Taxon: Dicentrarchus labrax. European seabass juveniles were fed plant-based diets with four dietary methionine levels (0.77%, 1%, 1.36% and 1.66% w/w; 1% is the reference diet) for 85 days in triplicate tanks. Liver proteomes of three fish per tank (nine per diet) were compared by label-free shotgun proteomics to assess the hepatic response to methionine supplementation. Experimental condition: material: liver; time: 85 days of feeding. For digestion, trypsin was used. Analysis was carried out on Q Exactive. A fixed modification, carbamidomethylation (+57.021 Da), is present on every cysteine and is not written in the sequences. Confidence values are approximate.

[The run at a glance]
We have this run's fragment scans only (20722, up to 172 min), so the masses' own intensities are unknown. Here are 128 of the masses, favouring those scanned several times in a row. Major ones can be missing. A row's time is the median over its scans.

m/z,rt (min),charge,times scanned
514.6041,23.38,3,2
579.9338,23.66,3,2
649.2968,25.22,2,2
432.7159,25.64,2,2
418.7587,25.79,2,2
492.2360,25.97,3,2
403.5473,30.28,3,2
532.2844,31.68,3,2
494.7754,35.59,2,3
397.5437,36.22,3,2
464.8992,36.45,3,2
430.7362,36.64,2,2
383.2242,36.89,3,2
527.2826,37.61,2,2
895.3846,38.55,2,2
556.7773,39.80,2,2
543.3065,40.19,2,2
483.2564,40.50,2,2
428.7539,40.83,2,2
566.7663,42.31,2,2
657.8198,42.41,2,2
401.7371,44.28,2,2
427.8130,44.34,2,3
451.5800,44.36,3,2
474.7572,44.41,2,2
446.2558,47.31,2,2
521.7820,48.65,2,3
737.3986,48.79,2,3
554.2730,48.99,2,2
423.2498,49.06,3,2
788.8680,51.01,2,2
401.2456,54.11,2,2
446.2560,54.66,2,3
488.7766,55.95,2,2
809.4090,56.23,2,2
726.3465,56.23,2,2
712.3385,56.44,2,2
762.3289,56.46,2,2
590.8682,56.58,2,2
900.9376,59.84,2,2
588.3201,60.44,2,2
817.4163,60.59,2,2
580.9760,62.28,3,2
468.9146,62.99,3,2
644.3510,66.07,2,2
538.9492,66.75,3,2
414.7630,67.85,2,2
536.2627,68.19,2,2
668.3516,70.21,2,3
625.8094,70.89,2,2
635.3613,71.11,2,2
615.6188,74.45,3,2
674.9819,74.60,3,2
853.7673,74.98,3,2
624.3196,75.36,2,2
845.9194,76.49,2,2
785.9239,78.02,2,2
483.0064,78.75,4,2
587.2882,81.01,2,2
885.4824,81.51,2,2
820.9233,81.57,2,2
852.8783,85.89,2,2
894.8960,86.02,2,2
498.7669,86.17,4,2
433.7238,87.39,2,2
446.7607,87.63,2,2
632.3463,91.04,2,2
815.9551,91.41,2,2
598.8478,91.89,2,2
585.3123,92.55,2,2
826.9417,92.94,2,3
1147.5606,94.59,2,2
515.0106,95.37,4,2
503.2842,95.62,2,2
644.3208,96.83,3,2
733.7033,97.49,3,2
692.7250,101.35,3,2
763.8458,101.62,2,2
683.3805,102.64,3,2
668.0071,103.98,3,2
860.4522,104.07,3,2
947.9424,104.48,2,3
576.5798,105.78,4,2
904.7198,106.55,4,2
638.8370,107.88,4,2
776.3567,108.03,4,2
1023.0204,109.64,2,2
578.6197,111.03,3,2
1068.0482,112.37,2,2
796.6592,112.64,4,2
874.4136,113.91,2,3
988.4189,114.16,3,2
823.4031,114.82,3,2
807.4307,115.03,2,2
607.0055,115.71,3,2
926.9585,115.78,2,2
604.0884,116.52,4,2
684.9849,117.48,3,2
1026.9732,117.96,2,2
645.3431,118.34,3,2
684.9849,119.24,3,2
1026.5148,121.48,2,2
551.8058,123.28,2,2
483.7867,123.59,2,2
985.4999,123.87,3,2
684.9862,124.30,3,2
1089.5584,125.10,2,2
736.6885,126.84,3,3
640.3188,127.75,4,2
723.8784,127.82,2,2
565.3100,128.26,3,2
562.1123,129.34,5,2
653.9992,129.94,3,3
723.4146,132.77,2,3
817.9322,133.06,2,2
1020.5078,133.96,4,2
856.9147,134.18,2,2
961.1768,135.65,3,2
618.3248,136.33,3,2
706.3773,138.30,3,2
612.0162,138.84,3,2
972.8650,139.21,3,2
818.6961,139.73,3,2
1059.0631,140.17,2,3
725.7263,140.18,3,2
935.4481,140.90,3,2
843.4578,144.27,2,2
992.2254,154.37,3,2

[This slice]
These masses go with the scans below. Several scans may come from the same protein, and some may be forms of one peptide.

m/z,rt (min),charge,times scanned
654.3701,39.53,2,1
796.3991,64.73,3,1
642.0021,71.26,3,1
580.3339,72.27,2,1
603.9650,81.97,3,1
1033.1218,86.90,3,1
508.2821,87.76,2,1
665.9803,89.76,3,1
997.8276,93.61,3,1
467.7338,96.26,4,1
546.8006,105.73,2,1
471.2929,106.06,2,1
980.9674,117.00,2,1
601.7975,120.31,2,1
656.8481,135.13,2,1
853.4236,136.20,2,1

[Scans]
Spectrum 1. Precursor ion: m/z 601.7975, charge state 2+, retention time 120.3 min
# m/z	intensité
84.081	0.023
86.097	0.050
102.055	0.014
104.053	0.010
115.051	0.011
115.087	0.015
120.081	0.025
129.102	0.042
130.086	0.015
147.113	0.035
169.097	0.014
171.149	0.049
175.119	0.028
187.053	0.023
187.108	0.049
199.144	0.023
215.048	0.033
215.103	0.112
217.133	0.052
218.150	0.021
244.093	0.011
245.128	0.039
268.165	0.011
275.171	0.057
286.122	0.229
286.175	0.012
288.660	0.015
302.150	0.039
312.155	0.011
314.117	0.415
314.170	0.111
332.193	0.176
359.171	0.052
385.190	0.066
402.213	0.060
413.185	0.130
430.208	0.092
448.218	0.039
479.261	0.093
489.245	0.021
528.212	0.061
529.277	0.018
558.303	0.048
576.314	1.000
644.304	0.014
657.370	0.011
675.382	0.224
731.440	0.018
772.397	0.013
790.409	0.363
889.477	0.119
Putative peptide: NESGGRAAAGGGAK - 55% or anything else - 45%
Source protein: Cold shock domain-containing protein E1 (si:dkeyp-121d4.3, A0A8C4DM77), if the peptide is right
Annotated peaks: y1 (147.113), y2 (218.150), y3 (275.171), y4 (332.193), b2 (244.093), y1-H2O (129.102), y1-NH3 (130.086), imm K-NH3 (84.081), imm E (102.055)

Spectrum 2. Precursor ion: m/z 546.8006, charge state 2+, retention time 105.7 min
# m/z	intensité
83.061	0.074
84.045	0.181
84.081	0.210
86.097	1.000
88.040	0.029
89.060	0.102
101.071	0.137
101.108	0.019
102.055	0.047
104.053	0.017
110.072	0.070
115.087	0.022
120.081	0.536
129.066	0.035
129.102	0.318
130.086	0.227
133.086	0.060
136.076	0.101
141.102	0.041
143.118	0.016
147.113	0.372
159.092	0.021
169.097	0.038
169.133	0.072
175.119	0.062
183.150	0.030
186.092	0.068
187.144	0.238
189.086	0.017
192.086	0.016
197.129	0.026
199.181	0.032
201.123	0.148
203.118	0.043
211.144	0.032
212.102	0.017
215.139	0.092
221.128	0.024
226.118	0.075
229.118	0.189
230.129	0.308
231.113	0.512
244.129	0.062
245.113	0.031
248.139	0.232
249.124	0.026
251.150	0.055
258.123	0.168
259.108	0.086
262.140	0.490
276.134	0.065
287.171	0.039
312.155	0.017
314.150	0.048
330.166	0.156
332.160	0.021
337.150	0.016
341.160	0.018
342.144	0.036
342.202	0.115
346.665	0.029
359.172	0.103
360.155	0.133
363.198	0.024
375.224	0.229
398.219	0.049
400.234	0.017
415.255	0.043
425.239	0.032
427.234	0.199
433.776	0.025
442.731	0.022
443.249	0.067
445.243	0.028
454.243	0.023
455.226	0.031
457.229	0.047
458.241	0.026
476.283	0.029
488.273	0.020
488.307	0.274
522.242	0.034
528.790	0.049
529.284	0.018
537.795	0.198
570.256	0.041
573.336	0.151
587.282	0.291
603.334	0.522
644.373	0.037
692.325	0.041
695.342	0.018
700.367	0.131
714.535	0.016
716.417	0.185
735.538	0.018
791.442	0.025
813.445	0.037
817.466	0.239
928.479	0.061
Putative peptide: QFTIDLLDK - 99%
Source protein: Carboxylesterase 2b (ces2b, A0A8P4GEB0)
Annotated peaks: y1 (147.113), y2 (262.140), y3 (375.224), y4 (488.307), y5 (603.334), y6 (716.417), y7 (817.466), b2 (276.134), y1-H2O (129.102), y1-NH3 (130.086), y2-H2O (244.129), y2-NH3 (245.113), y7-H2O^2+ (400.234), b2-H2O (258.123), b2-NH3 (259.108), b3-H2O (359.172), b3-NH3 (360.155), b5-H2O (587.282), b6-H2O (700.367), b7-H2O (813.445), b8-H2O (928.479), a1 (101.071), a2 (248.139), precursor-H2O^2+ (537.795), int TI-CO (187.144), int TI-H2O (197.129), int ID-CO (201.123), int TI (215.139), int FT-CO (221.128), int ID (229.118), int FT-H2O (231.113), int FT (249.124), int TID-H2O (312.155), int TID (330.166), int IDL (342.202), int TIDL (443.249), int DLLD (457.229), imm Q-NH3 (84.045), imm K-NH3 (84.081), imm L/I (86.097), imm D (88.040), imm K (101.108), imm F (120.081)

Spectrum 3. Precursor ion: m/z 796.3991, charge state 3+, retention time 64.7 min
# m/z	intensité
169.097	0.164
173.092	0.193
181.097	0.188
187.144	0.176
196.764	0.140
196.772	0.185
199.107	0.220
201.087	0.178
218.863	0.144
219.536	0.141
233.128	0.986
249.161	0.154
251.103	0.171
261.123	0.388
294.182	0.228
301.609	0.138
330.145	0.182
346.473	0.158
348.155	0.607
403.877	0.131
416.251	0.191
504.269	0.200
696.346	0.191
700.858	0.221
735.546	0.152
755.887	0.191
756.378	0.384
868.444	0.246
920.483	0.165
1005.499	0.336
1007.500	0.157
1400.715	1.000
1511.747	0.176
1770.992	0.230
Putative peptide: EAPYSPTIQPANIHYTSTPTAK - 90%
Source protein: Protein scribble homolog (A0A8C4F9Y3)
Annotated peaks: y4 (416.251), y8 (868.444), y9 (1005.499), y13 (1400.715), y13^2+ (700.858), y17^2+ (920.483), b2 (201.087), y14-NH3 (1511.747), y14-H2O^2+ (755.887), y14-NH3^2+ (756.378), a2 (173.092), int PYS-H2O (330.145), int PYS (348.155), int PANIHY (696.346)

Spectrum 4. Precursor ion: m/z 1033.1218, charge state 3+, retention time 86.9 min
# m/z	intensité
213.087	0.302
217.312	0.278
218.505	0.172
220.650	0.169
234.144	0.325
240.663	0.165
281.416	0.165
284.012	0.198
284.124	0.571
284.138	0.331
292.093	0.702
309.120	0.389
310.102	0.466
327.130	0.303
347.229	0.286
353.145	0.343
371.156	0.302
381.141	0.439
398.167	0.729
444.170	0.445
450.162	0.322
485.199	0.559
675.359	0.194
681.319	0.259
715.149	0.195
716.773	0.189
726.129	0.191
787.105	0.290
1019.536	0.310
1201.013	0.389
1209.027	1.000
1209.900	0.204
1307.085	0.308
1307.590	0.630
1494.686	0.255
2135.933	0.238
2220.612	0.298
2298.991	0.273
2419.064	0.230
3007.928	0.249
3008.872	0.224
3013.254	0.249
Putative peptide: NPDASPVPWCYTTDTEVERENCEISK - 60% or anything else - 40%
Source protein: Macrophage stimulating 1 (mst1, A0A8P4K5J9), if the peptide is right
Annotated peaks: y2 (234.144), y3 (347.229), y19^2+ (1209.027), y21^2+ (1307.085), b3 (327.130), b4 (398.167), b5 (485.199), b7 (681.319), b3-H2O (309.120), b3-NH3 (310.102), b4-NH3 (381.141), int PDA (284.124), int PDAS (371.156), int PWC (444.170), y21^2+ isotope (1307.590)

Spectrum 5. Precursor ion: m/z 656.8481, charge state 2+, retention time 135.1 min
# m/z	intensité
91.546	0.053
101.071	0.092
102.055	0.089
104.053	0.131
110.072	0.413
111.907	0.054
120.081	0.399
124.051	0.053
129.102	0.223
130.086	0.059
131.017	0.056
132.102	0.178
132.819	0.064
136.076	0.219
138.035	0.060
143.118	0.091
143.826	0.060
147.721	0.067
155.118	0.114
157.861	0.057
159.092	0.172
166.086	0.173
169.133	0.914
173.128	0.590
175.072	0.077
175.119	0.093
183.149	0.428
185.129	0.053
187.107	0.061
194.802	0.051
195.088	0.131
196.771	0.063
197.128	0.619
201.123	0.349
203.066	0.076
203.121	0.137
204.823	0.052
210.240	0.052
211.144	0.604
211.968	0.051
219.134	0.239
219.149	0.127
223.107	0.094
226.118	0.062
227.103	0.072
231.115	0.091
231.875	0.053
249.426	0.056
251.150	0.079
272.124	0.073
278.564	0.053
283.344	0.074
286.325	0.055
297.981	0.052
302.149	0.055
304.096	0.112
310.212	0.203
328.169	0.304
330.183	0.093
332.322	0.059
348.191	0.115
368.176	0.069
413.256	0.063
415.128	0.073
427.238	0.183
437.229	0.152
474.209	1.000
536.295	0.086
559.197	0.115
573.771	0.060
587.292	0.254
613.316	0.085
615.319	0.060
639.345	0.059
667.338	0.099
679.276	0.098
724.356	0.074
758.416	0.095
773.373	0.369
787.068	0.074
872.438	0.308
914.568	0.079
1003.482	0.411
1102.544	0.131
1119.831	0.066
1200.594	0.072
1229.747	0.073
Putative peptide: LPVMVWIHGGGF - 99%
Source protein: Carboxylesterase 2b (ces2b, A0A8P4GEB0)
Annotated peaks: y1 (166.086), y2 (223.107), y5 (474.209), y6 (587.292), y7 (773.373), y8 (872.438), y9 (1003.482), y10 (1102.544), b2 (211.144), b3 (310.212), a2 (183.149), int PVM (328.169), int VMV (330.183), int PVMV (427.238), int WIH (437.229), int VWIH (536.295), int PVMVW (613.316), imm M (104.053), imm H (110.072), imm F (120.081), imm W (159.092)

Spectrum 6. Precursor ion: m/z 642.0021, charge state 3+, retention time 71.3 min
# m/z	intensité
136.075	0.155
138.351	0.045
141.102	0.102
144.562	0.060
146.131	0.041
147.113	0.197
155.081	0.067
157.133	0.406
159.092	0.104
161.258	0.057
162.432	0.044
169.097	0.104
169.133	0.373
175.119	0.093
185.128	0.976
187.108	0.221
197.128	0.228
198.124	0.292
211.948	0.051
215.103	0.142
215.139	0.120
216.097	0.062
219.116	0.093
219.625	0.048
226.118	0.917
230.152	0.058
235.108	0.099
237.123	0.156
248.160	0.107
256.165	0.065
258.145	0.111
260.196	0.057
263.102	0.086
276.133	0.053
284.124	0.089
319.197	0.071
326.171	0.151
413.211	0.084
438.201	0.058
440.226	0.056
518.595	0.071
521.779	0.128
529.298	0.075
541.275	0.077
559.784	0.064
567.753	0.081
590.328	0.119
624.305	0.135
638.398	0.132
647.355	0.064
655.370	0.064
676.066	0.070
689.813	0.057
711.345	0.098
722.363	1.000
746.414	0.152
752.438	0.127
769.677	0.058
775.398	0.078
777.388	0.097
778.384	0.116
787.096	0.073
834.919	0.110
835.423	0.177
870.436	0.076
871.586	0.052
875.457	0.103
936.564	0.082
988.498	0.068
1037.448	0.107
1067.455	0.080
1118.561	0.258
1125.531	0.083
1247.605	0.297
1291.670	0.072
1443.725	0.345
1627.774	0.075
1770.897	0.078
Putative peptide: LAAPQPVEGWEGVRDATK - 99%
Source protein: Carboxylesterase 2b (ces2b, A0A8P4GEB0)
Annotated peaks: y1 (147.113), y2 (248.160), y3 (319.197), y5 (590.328), y7 (746.414), y8 (875.457), y10 (1118.561), y10^2+ (559.784), y11 (1247.605), y11^2+ (624.305), y13 (1443.725), y13^2+ (722.363), y15^2+ (834.919), y16^2+ (870.436), b2 (185.128), b3 (256.165), y2-H2O (230.152), y14-H2O^2+ (777.388), a2 (157.133), int AP-CO (141.102), int AP (169.097), int PV-CO (169.133), int PV (197.128), int PQ-CO (198.124), int PQ (226.118), int PVE (326.171), imm W (159.092), y15^2+ isotope (835.423)

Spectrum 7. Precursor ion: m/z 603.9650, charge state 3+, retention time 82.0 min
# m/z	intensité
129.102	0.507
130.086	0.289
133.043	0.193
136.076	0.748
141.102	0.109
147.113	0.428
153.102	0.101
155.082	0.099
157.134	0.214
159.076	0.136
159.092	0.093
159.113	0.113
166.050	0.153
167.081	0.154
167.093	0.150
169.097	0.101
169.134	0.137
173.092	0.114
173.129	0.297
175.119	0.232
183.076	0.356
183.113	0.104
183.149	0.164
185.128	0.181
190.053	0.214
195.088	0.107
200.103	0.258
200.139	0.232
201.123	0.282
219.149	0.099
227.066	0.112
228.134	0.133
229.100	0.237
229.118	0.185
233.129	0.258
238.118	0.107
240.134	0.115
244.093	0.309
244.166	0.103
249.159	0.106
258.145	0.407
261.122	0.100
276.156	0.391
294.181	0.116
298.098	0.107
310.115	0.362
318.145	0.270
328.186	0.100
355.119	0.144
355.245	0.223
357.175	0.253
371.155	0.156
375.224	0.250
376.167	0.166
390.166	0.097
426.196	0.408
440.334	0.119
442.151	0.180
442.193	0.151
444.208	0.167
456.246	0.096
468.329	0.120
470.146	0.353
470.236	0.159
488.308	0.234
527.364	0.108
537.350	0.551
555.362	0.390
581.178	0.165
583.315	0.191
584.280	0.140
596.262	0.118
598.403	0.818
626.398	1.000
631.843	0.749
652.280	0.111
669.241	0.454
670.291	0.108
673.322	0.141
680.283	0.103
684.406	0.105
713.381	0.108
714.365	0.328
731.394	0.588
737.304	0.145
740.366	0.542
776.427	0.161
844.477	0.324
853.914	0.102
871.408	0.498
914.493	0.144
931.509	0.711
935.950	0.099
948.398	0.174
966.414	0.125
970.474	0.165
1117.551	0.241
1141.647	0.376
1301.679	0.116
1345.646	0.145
Putative peptide: AQDGHCPLSLQDLVEK - 99%
Source protein: Protein transport protein Sec31A (sec31a, A0A8C4HUC2)
Annotated peaks: y1 (147.113), y2 (276.156), y3 (375.224), y4 (488.308), y6 (731.394), y7 (844.477), y8 (931.509), y10 (1141.647), y11 (1301.679), b2 (200.103), b6 (669.241), b9 (966.414), y1-H2O (129.102), y1-NH3 (130.086), y2-H2O (258.145), y6-H2O (713.381), y6-NH3 (714.365), b2-NH3 (183.076), b9-H2O (948.398), int DGH (310.115), int DLV (328.186), int GHC (355.119), int LQD (357.175), int SLQD (444.208), int QDLV (456.246), int DGHC (470.146), imm C(cam) (133.043)

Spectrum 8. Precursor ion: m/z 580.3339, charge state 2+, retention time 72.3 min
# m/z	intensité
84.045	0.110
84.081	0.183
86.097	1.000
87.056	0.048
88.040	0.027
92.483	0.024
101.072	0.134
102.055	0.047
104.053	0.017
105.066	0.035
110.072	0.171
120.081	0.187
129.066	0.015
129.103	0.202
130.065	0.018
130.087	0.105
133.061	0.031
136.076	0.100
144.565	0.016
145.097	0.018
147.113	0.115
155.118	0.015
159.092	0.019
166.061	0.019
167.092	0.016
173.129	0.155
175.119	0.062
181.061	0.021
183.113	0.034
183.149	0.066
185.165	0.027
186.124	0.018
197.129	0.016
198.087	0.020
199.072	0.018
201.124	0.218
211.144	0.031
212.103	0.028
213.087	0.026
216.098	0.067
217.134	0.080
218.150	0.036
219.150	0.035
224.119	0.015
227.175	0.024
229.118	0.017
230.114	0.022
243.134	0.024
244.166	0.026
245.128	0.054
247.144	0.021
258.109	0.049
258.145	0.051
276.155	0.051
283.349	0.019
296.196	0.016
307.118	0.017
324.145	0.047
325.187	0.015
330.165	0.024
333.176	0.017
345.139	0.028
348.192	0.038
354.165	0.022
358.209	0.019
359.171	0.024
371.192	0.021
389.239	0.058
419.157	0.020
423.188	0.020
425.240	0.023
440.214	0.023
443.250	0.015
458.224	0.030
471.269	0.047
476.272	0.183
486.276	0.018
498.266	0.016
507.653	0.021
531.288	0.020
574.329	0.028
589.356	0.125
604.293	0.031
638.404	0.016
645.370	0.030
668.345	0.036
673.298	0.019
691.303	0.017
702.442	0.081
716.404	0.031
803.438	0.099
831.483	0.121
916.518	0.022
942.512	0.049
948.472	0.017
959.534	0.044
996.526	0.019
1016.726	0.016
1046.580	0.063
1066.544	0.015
Putative peptide: ISQELLSLEK - 99%
Source protein: Peroxiredoxin-like 2A (DLA_Ib05040, E6ZHX8)
Annotated peaks: y1 (147.113), y2 (276.155), y3 (389.239), y4 (476.272), y5 (589.356), y6 (702.442), y7 (831.483), y8 (959.534), y9 (1046.580), b2 (201.124), b4 (458.224), y1-H2O (129.103), y1-NH3 (130.087), y2-H2O (258.145), y8-NH3 (942.512), y8-H2O^2+ (471.269), b2-H2O (183.113), b4-H2O (440.214), b9-NH3 (996.526), a2 (173.129), int SQ-H2O (198.087), int SQ (216.098), int LL (227.175), int QE-CO (230.114), int EL (243.134), int QE (258.109), int SLE (330.165), int SQE (345.139), int QEL (371.192), int ELLS (443.250), imm E-H2O (84.045), imm K-NH3 (84.081), imm L/I (86.097), imm Q (101.072), imm E (102.055)

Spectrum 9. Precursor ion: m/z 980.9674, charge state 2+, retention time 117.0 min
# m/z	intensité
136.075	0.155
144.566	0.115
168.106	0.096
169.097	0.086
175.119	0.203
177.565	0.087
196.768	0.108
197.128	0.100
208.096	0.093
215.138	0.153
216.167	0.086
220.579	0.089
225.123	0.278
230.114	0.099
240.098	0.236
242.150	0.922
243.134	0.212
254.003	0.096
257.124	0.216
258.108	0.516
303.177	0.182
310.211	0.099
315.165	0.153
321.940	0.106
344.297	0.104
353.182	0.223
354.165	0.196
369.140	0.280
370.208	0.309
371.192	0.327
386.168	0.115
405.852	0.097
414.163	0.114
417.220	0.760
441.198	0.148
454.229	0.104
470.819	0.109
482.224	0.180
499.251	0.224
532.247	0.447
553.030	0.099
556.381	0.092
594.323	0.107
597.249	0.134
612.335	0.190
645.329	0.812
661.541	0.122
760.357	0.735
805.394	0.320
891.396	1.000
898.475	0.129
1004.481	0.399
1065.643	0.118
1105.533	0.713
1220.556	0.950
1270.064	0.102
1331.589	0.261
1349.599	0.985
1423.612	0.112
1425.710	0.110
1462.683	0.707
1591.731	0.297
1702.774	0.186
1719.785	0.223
Putative peptide: LQQELEDTLMDLDNQR - 99%
Source protein: Myosin heavy chain 11 (myh11a, A0A8C4HPL7)
Annotated peaks: y1 (175.119), y2 (303.177), y3 (417.220), y4 (532.247), y5 (645.329), y6 (760.357), y7 (891.396), y8 (1004.481), y9 (1105.533), y10 (1220.556), y11 (1349.599), y12 (1462.683), y13 (1591.731), y14 (1719.785), b2 (242.150), b3 (370.208), b4 (499.251), b5 (612.335), y11-H2O (1331.589), b2-NH3 (225.123), b3-NH3 (353.182), b4-NH3 (482.224), b5-H2O (594.323), int TL-H2O (197.128), int TL (215.138), int QE-CO (230.114), int QE-H2O (240.098), int EL (243.134), int QQ (257.124), int QE (258.108), int QEL (371.192), int QQE (386.168)

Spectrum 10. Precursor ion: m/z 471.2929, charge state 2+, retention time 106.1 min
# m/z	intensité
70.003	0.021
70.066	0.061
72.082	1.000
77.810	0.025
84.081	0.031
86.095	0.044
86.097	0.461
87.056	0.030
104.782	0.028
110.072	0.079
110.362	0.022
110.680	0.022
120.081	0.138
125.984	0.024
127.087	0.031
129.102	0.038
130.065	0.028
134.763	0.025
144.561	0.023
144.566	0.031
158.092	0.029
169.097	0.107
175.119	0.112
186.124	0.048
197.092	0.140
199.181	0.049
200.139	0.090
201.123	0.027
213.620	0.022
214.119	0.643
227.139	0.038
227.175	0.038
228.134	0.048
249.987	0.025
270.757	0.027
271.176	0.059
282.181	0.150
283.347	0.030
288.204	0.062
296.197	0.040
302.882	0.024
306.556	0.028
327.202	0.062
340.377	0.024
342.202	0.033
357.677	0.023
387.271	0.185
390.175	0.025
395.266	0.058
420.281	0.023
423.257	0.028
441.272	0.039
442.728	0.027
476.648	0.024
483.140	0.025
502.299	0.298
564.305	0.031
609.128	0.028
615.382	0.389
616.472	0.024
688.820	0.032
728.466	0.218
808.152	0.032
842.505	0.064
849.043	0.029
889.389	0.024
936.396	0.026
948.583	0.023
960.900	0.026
Putative peptide: VNILDVIR - 99%
Source protein: Peroxiredoxin-like 2A (DLA_Ib05040, E6ZHX8)
Annotated peaks: y1 (175.119), y2 (288.204), y3 (387.271), y4 (502.299), y5 (615.382), y6 (728.466), y7 (842.505), b2 (214.119), b3 (327.202), y1-NH3 (158.092), y2-NH3 (271.176), b2-NH3 (197.092), b4-NH3 (423.257), a2 (186.124), int IL-CO (199.181), int NI-CO (200.139), int IL (227.175), int NI (228.134), int ILD (342.202), int ILDV (441.272), imm V (72.082), imm L/I (86.097), imm N (87.056)

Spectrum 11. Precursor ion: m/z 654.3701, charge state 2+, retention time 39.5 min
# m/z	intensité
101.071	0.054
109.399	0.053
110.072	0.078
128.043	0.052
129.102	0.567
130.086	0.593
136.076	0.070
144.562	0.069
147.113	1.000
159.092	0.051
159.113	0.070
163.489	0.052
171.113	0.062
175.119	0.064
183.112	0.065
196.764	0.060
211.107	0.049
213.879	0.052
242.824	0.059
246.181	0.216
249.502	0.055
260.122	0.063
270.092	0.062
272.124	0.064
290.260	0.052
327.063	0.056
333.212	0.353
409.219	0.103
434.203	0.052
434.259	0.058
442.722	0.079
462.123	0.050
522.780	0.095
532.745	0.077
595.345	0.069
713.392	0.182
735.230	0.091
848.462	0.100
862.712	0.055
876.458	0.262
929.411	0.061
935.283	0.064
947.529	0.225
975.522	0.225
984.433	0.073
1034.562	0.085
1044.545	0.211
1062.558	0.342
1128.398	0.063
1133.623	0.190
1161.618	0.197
Putative peptide: LGSLRGEYVSVK - 99%
Source protein: Carboxylesterase 2b (ces2b, A0A8P4GEB0)
Annotated peaks: y1 (147.113), y2 (246.181), y3 (333.212), y5 (595.345), b2 (171.113), b7 (713.392), b8 (876.458), b9 (975.522), b10 (1062.558), b11 (1161.618), y1-H2O (129.102), y1-NH3 (130.086), b10-H2O (1044.545), b10-H2O^2+ (522.780), a8 (848.462), a9 (947.529), a10 (1034.562), a11 (1133.623), imm Y (136.076)

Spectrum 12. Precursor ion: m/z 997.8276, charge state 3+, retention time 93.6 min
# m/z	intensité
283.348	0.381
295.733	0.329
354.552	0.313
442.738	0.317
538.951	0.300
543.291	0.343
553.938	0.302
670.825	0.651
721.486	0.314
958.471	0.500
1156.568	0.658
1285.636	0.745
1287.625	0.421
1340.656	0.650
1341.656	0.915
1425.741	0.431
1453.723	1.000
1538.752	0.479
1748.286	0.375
Putative peptide: RGTLDQLTESPSPAPTPSPTPMEELSPR - 60% or anything else - 40%
Source protein: Protein scribble homolog (A0A8C4F9Y3), if the peptide is right
Annotated peaks: y8 (958.471), y10 (1156.568), y12 (1340.656), y12^2+ (670.825), y14 (1538.752), b5 (543.291), b12 (1285.636), b14 (1453.723), a14 (1425.741), y12 isotope (1341.656)

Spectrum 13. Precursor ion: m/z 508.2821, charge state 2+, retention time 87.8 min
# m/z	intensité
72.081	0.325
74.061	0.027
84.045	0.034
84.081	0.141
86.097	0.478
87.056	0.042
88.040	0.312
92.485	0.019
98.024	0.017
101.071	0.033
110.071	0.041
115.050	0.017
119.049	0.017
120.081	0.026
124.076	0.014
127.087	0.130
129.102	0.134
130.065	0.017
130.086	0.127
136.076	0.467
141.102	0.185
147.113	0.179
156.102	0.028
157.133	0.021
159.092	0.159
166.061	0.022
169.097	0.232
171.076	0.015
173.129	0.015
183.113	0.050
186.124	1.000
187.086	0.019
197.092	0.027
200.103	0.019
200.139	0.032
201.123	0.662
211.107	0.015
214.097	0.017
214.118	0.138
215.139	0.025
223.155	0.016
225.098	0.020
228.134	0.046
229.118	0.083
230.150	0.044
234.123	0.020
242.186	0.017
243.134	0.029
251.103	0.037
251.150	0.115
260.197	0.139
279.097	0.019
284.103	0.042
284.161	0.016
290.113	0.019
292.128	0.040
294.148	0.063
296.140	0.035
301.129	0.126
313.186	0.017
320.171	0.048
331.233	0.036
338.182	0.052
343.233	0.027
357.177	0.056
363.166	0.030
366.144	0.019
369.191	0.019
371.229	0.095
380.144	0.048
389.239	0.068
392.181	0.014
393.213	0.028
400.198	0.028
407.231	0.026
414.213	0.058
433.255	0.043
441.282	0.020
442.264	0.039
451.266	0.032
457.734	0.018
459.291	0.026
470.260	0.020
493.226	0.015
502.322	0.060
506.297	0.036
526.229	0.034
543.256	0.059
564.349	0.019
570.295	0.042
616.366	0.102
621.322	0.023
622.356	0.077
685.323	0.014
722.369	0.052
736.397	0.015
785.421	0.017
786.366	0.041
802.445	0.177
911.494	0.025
Putative peptide: NVWNIELK - 99%
Source protein: Glutathione S-transferase kappa (LOC127366841, A0A8C4DIA0)
Annotated peaks: y1 (147.113), y2 (260.197), y3 (389.239), y4 (502.322), y5 (616.366), y6 (802.445), b2 (214.118), b3 (400.198), y1-H2O (129.102), y1-NH3 (130.086), y2-H2O (242.186), y3-H2O (371.229), y6-NH3 (785.421), y6-NH3^2+ (393.213), b2-NH3 (197.092), a1 (87.056), a2 (186.124), int NI-CO (200.139), int IE-CO (215.139), int NI (228.134), int IE (243.134), int WN (301.129), int NIE (357.177), int WNI (414.213), int NIEL (470.260), int WNIE (543.256), imm V (72.081), imm E-H2O (84.045), imm K-NH3 (84.081), imm L/I (86.097), imm W (159.092)

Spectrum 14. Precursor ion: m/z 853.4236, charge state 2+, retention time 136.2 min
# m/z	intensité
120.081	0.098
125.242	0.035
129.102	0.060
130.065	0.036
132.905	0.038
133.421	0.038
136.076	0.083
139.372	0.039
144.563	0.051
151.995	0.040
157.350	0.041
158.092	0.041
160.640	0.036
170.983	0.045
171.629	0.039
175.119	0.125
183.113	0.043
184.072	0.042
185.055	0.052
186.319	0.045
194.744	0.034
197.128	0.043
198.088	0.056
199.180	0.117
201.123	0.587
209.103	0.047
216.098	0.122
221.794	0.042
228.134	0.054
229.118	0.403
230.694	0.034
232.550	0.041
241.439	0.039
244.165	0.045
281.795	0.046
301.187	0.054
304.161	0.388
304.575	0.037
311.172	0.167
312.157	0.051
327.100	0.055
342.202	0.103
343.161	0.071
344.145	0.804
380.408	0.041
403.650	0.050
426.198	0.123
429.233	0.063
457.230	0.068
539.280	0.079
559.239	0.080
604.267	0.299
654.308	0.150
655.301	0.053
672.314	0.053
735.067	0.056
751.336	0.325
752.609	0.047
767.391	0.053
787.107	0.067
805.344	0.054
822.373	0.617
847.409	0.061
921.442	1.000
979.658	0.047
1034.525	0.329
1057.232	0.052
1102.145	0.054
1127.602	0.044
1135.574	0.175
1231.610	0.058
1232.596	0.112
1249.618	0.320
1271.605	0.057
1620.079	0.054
Putative peptide: DLDINTIVAFGQDER - 99%
Source protein: Carboxylesterase 2b (ces2b, A0A8P4GEB0)
Annotated peaks: y1 (175.119), y2 (304.161), y5 (604.267), y6 (751.336), y7 (822.373), y8 (921.442), y9 (1034.525), y10 (1135.574), y11 (1249.618), b2 (229.118), b3 (344.145), b4 (457.230), b6 (672.314), y1-NH3 (158.092), y7-NH3 (805.344), y11-H2O (1231.610), y11-NH3 (1232.596), b6-H2O (654.308), b7-H2O (767.391), a2 (201.123), a4 (429.233), int NT-H2O (198.088), int NT (216.098), int IN (228.134), int LDI (342.202), int DIN (343.161), imm F (120.081)

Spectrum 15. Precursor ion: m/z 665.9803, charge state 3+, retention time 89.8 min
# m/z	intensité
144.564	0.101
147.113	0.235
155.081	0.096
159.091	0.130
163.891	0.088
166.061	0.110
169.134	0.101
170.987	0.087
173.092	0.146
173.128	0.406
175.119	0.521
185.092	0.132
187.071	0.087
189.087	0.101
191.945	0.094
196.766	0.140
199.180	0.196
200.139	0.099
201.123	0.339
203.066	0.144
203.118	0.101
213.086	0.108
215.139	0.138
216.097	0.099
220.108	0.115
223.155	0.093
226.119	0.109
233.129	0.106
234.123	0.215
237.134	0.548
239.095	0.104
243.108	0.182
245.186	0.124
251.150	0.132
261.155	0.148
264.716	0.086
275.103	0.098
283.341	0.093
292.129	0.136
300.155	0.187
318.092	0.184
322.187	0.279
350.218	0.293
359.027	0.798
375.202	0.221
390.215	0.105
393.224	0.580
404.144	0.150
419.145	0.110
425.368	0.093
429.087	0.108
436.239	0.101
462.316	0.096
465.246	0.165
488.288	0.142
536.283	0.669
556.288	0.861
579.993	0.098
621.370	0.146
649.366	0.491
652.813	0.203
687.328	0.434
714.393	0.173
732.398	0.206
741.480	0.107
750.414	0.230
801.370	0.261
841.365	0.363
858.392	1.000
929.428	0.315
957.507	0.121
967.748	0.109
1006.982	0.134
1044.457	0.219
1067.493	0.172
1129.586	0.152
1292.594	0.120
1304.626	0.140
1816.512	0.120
Putative peptide: unidentified

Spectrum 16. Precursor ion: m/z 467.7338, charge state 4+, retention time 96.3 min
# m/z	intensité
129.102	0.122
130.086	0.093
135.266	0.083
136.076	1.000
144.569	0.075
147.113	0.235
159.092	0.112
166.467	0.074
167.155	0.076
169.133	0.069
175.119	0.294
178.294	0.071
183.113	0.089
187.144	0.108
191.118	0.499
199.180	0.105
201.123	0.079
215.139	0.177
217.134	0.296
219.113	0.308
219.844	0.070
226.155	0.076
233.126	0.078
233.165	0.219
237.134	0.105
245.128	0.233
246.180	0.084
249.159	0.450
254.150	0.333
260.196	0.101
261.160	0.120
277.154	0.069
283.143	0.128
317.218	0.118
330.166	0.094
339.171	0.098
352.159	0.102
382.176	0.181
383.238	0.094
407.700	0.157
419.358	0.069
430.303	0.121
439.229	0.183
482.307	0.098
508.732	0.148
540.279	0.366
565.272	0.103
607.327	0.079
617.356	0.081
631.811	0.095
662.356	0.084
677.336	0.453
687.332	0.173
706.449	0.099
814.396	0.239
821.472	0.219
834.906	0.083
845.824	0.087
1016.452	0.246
Putative peptide: AFYIPFISDHHTTYR - 99%
Source protein: Mannosyltransferase (alg9, A0A8C4EIC7)
Annotated peaks: y1 (175.119), y3 (439.229), y4 (540.279), y5 (677.336), y5^2+ (339.171), y6 (814.396), y6^2+ (407.700), y8 (1016.452), y8^2+ (508.732), y9^2+ (565.272), y11^2+ (687.332), b2 (219.113), b3 (382.176), y5-H2O^2+ (330.166), a2 (191.118), int IS-H2O (183.113), int IS (201.123), int PF-CO (217.134), int FI-CO (233.165), int PF (245.128), int YI-CO (249.159), int FI (261.160), int YI (277.154), imm Y (136.076)

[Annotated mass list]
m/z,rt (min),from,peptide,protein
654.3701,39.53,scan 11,LGSLRGEYVSVK,ces2b
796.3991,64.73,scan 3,EAPYSPTIQPANIHYTSTPTAK,Protein scribble homolog (A0A8C4F9Y3)
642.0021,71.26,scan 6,LAAPQPVEGWEGVRDATK,ces2b
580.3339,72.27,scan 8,ISQELLSLEK,Peroxiredoxin-like 2A (E6ZHX8)
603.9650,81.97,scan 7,AQDGHCPLSLQDLVEK,sec31a
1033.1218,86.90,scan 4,NPDASPVPWCYTTDTEVERENCEISK (uncertain),"mst1, if the peptide is right"
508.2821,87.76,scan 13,NVWNIELK,Glutathione S-transferase kappa (A0A8C4DIA0)
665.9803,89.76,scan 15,not assigned,-
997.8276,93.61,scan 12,RGTLDQLTESPSPAPTPSPTPMEELSPR (uncertain),"Protein scribble homolog (A0A8C4F9Y3), if the peptide is right"
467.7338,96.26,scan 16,AFYIPFISDHHTTYR,alg9
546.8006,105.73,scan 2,QFTIDLLDK,ces2b
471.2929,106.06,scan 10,VNILDVIR,Peroxiredoxin-like 2A (E6ZHX8)
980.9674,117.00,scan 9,LQQELEDTLMDLDNQR,myh11a
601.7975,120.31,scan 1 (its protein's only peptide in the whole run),NESGGRAAAGGGAK (uncertain),"si:dkeyp-121d4.3, if the peptide is right (rests on one peptide)"
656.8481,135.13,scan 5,LPVMVWIHGGGF,ces2b
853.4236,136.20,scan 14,DLDINTIVAFGQDER,ces2b

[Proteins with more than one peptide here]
- Scans 2, 5, 6, 11 and 14: 5 peptides of Carboxylesterase 2b (ces2b, A0A8P4GEB0). These scans cover residues 33-44, 69-86, 96-104, 136-147 and 290-304 of its 1088 residues.
- Scans 8 and 10: 2 peptides of Peroxiredoxin-like 2A (DLA_Ib05040, E6ZHX8). These scans cover residues 200-207 and 212-221 of its 222 residues.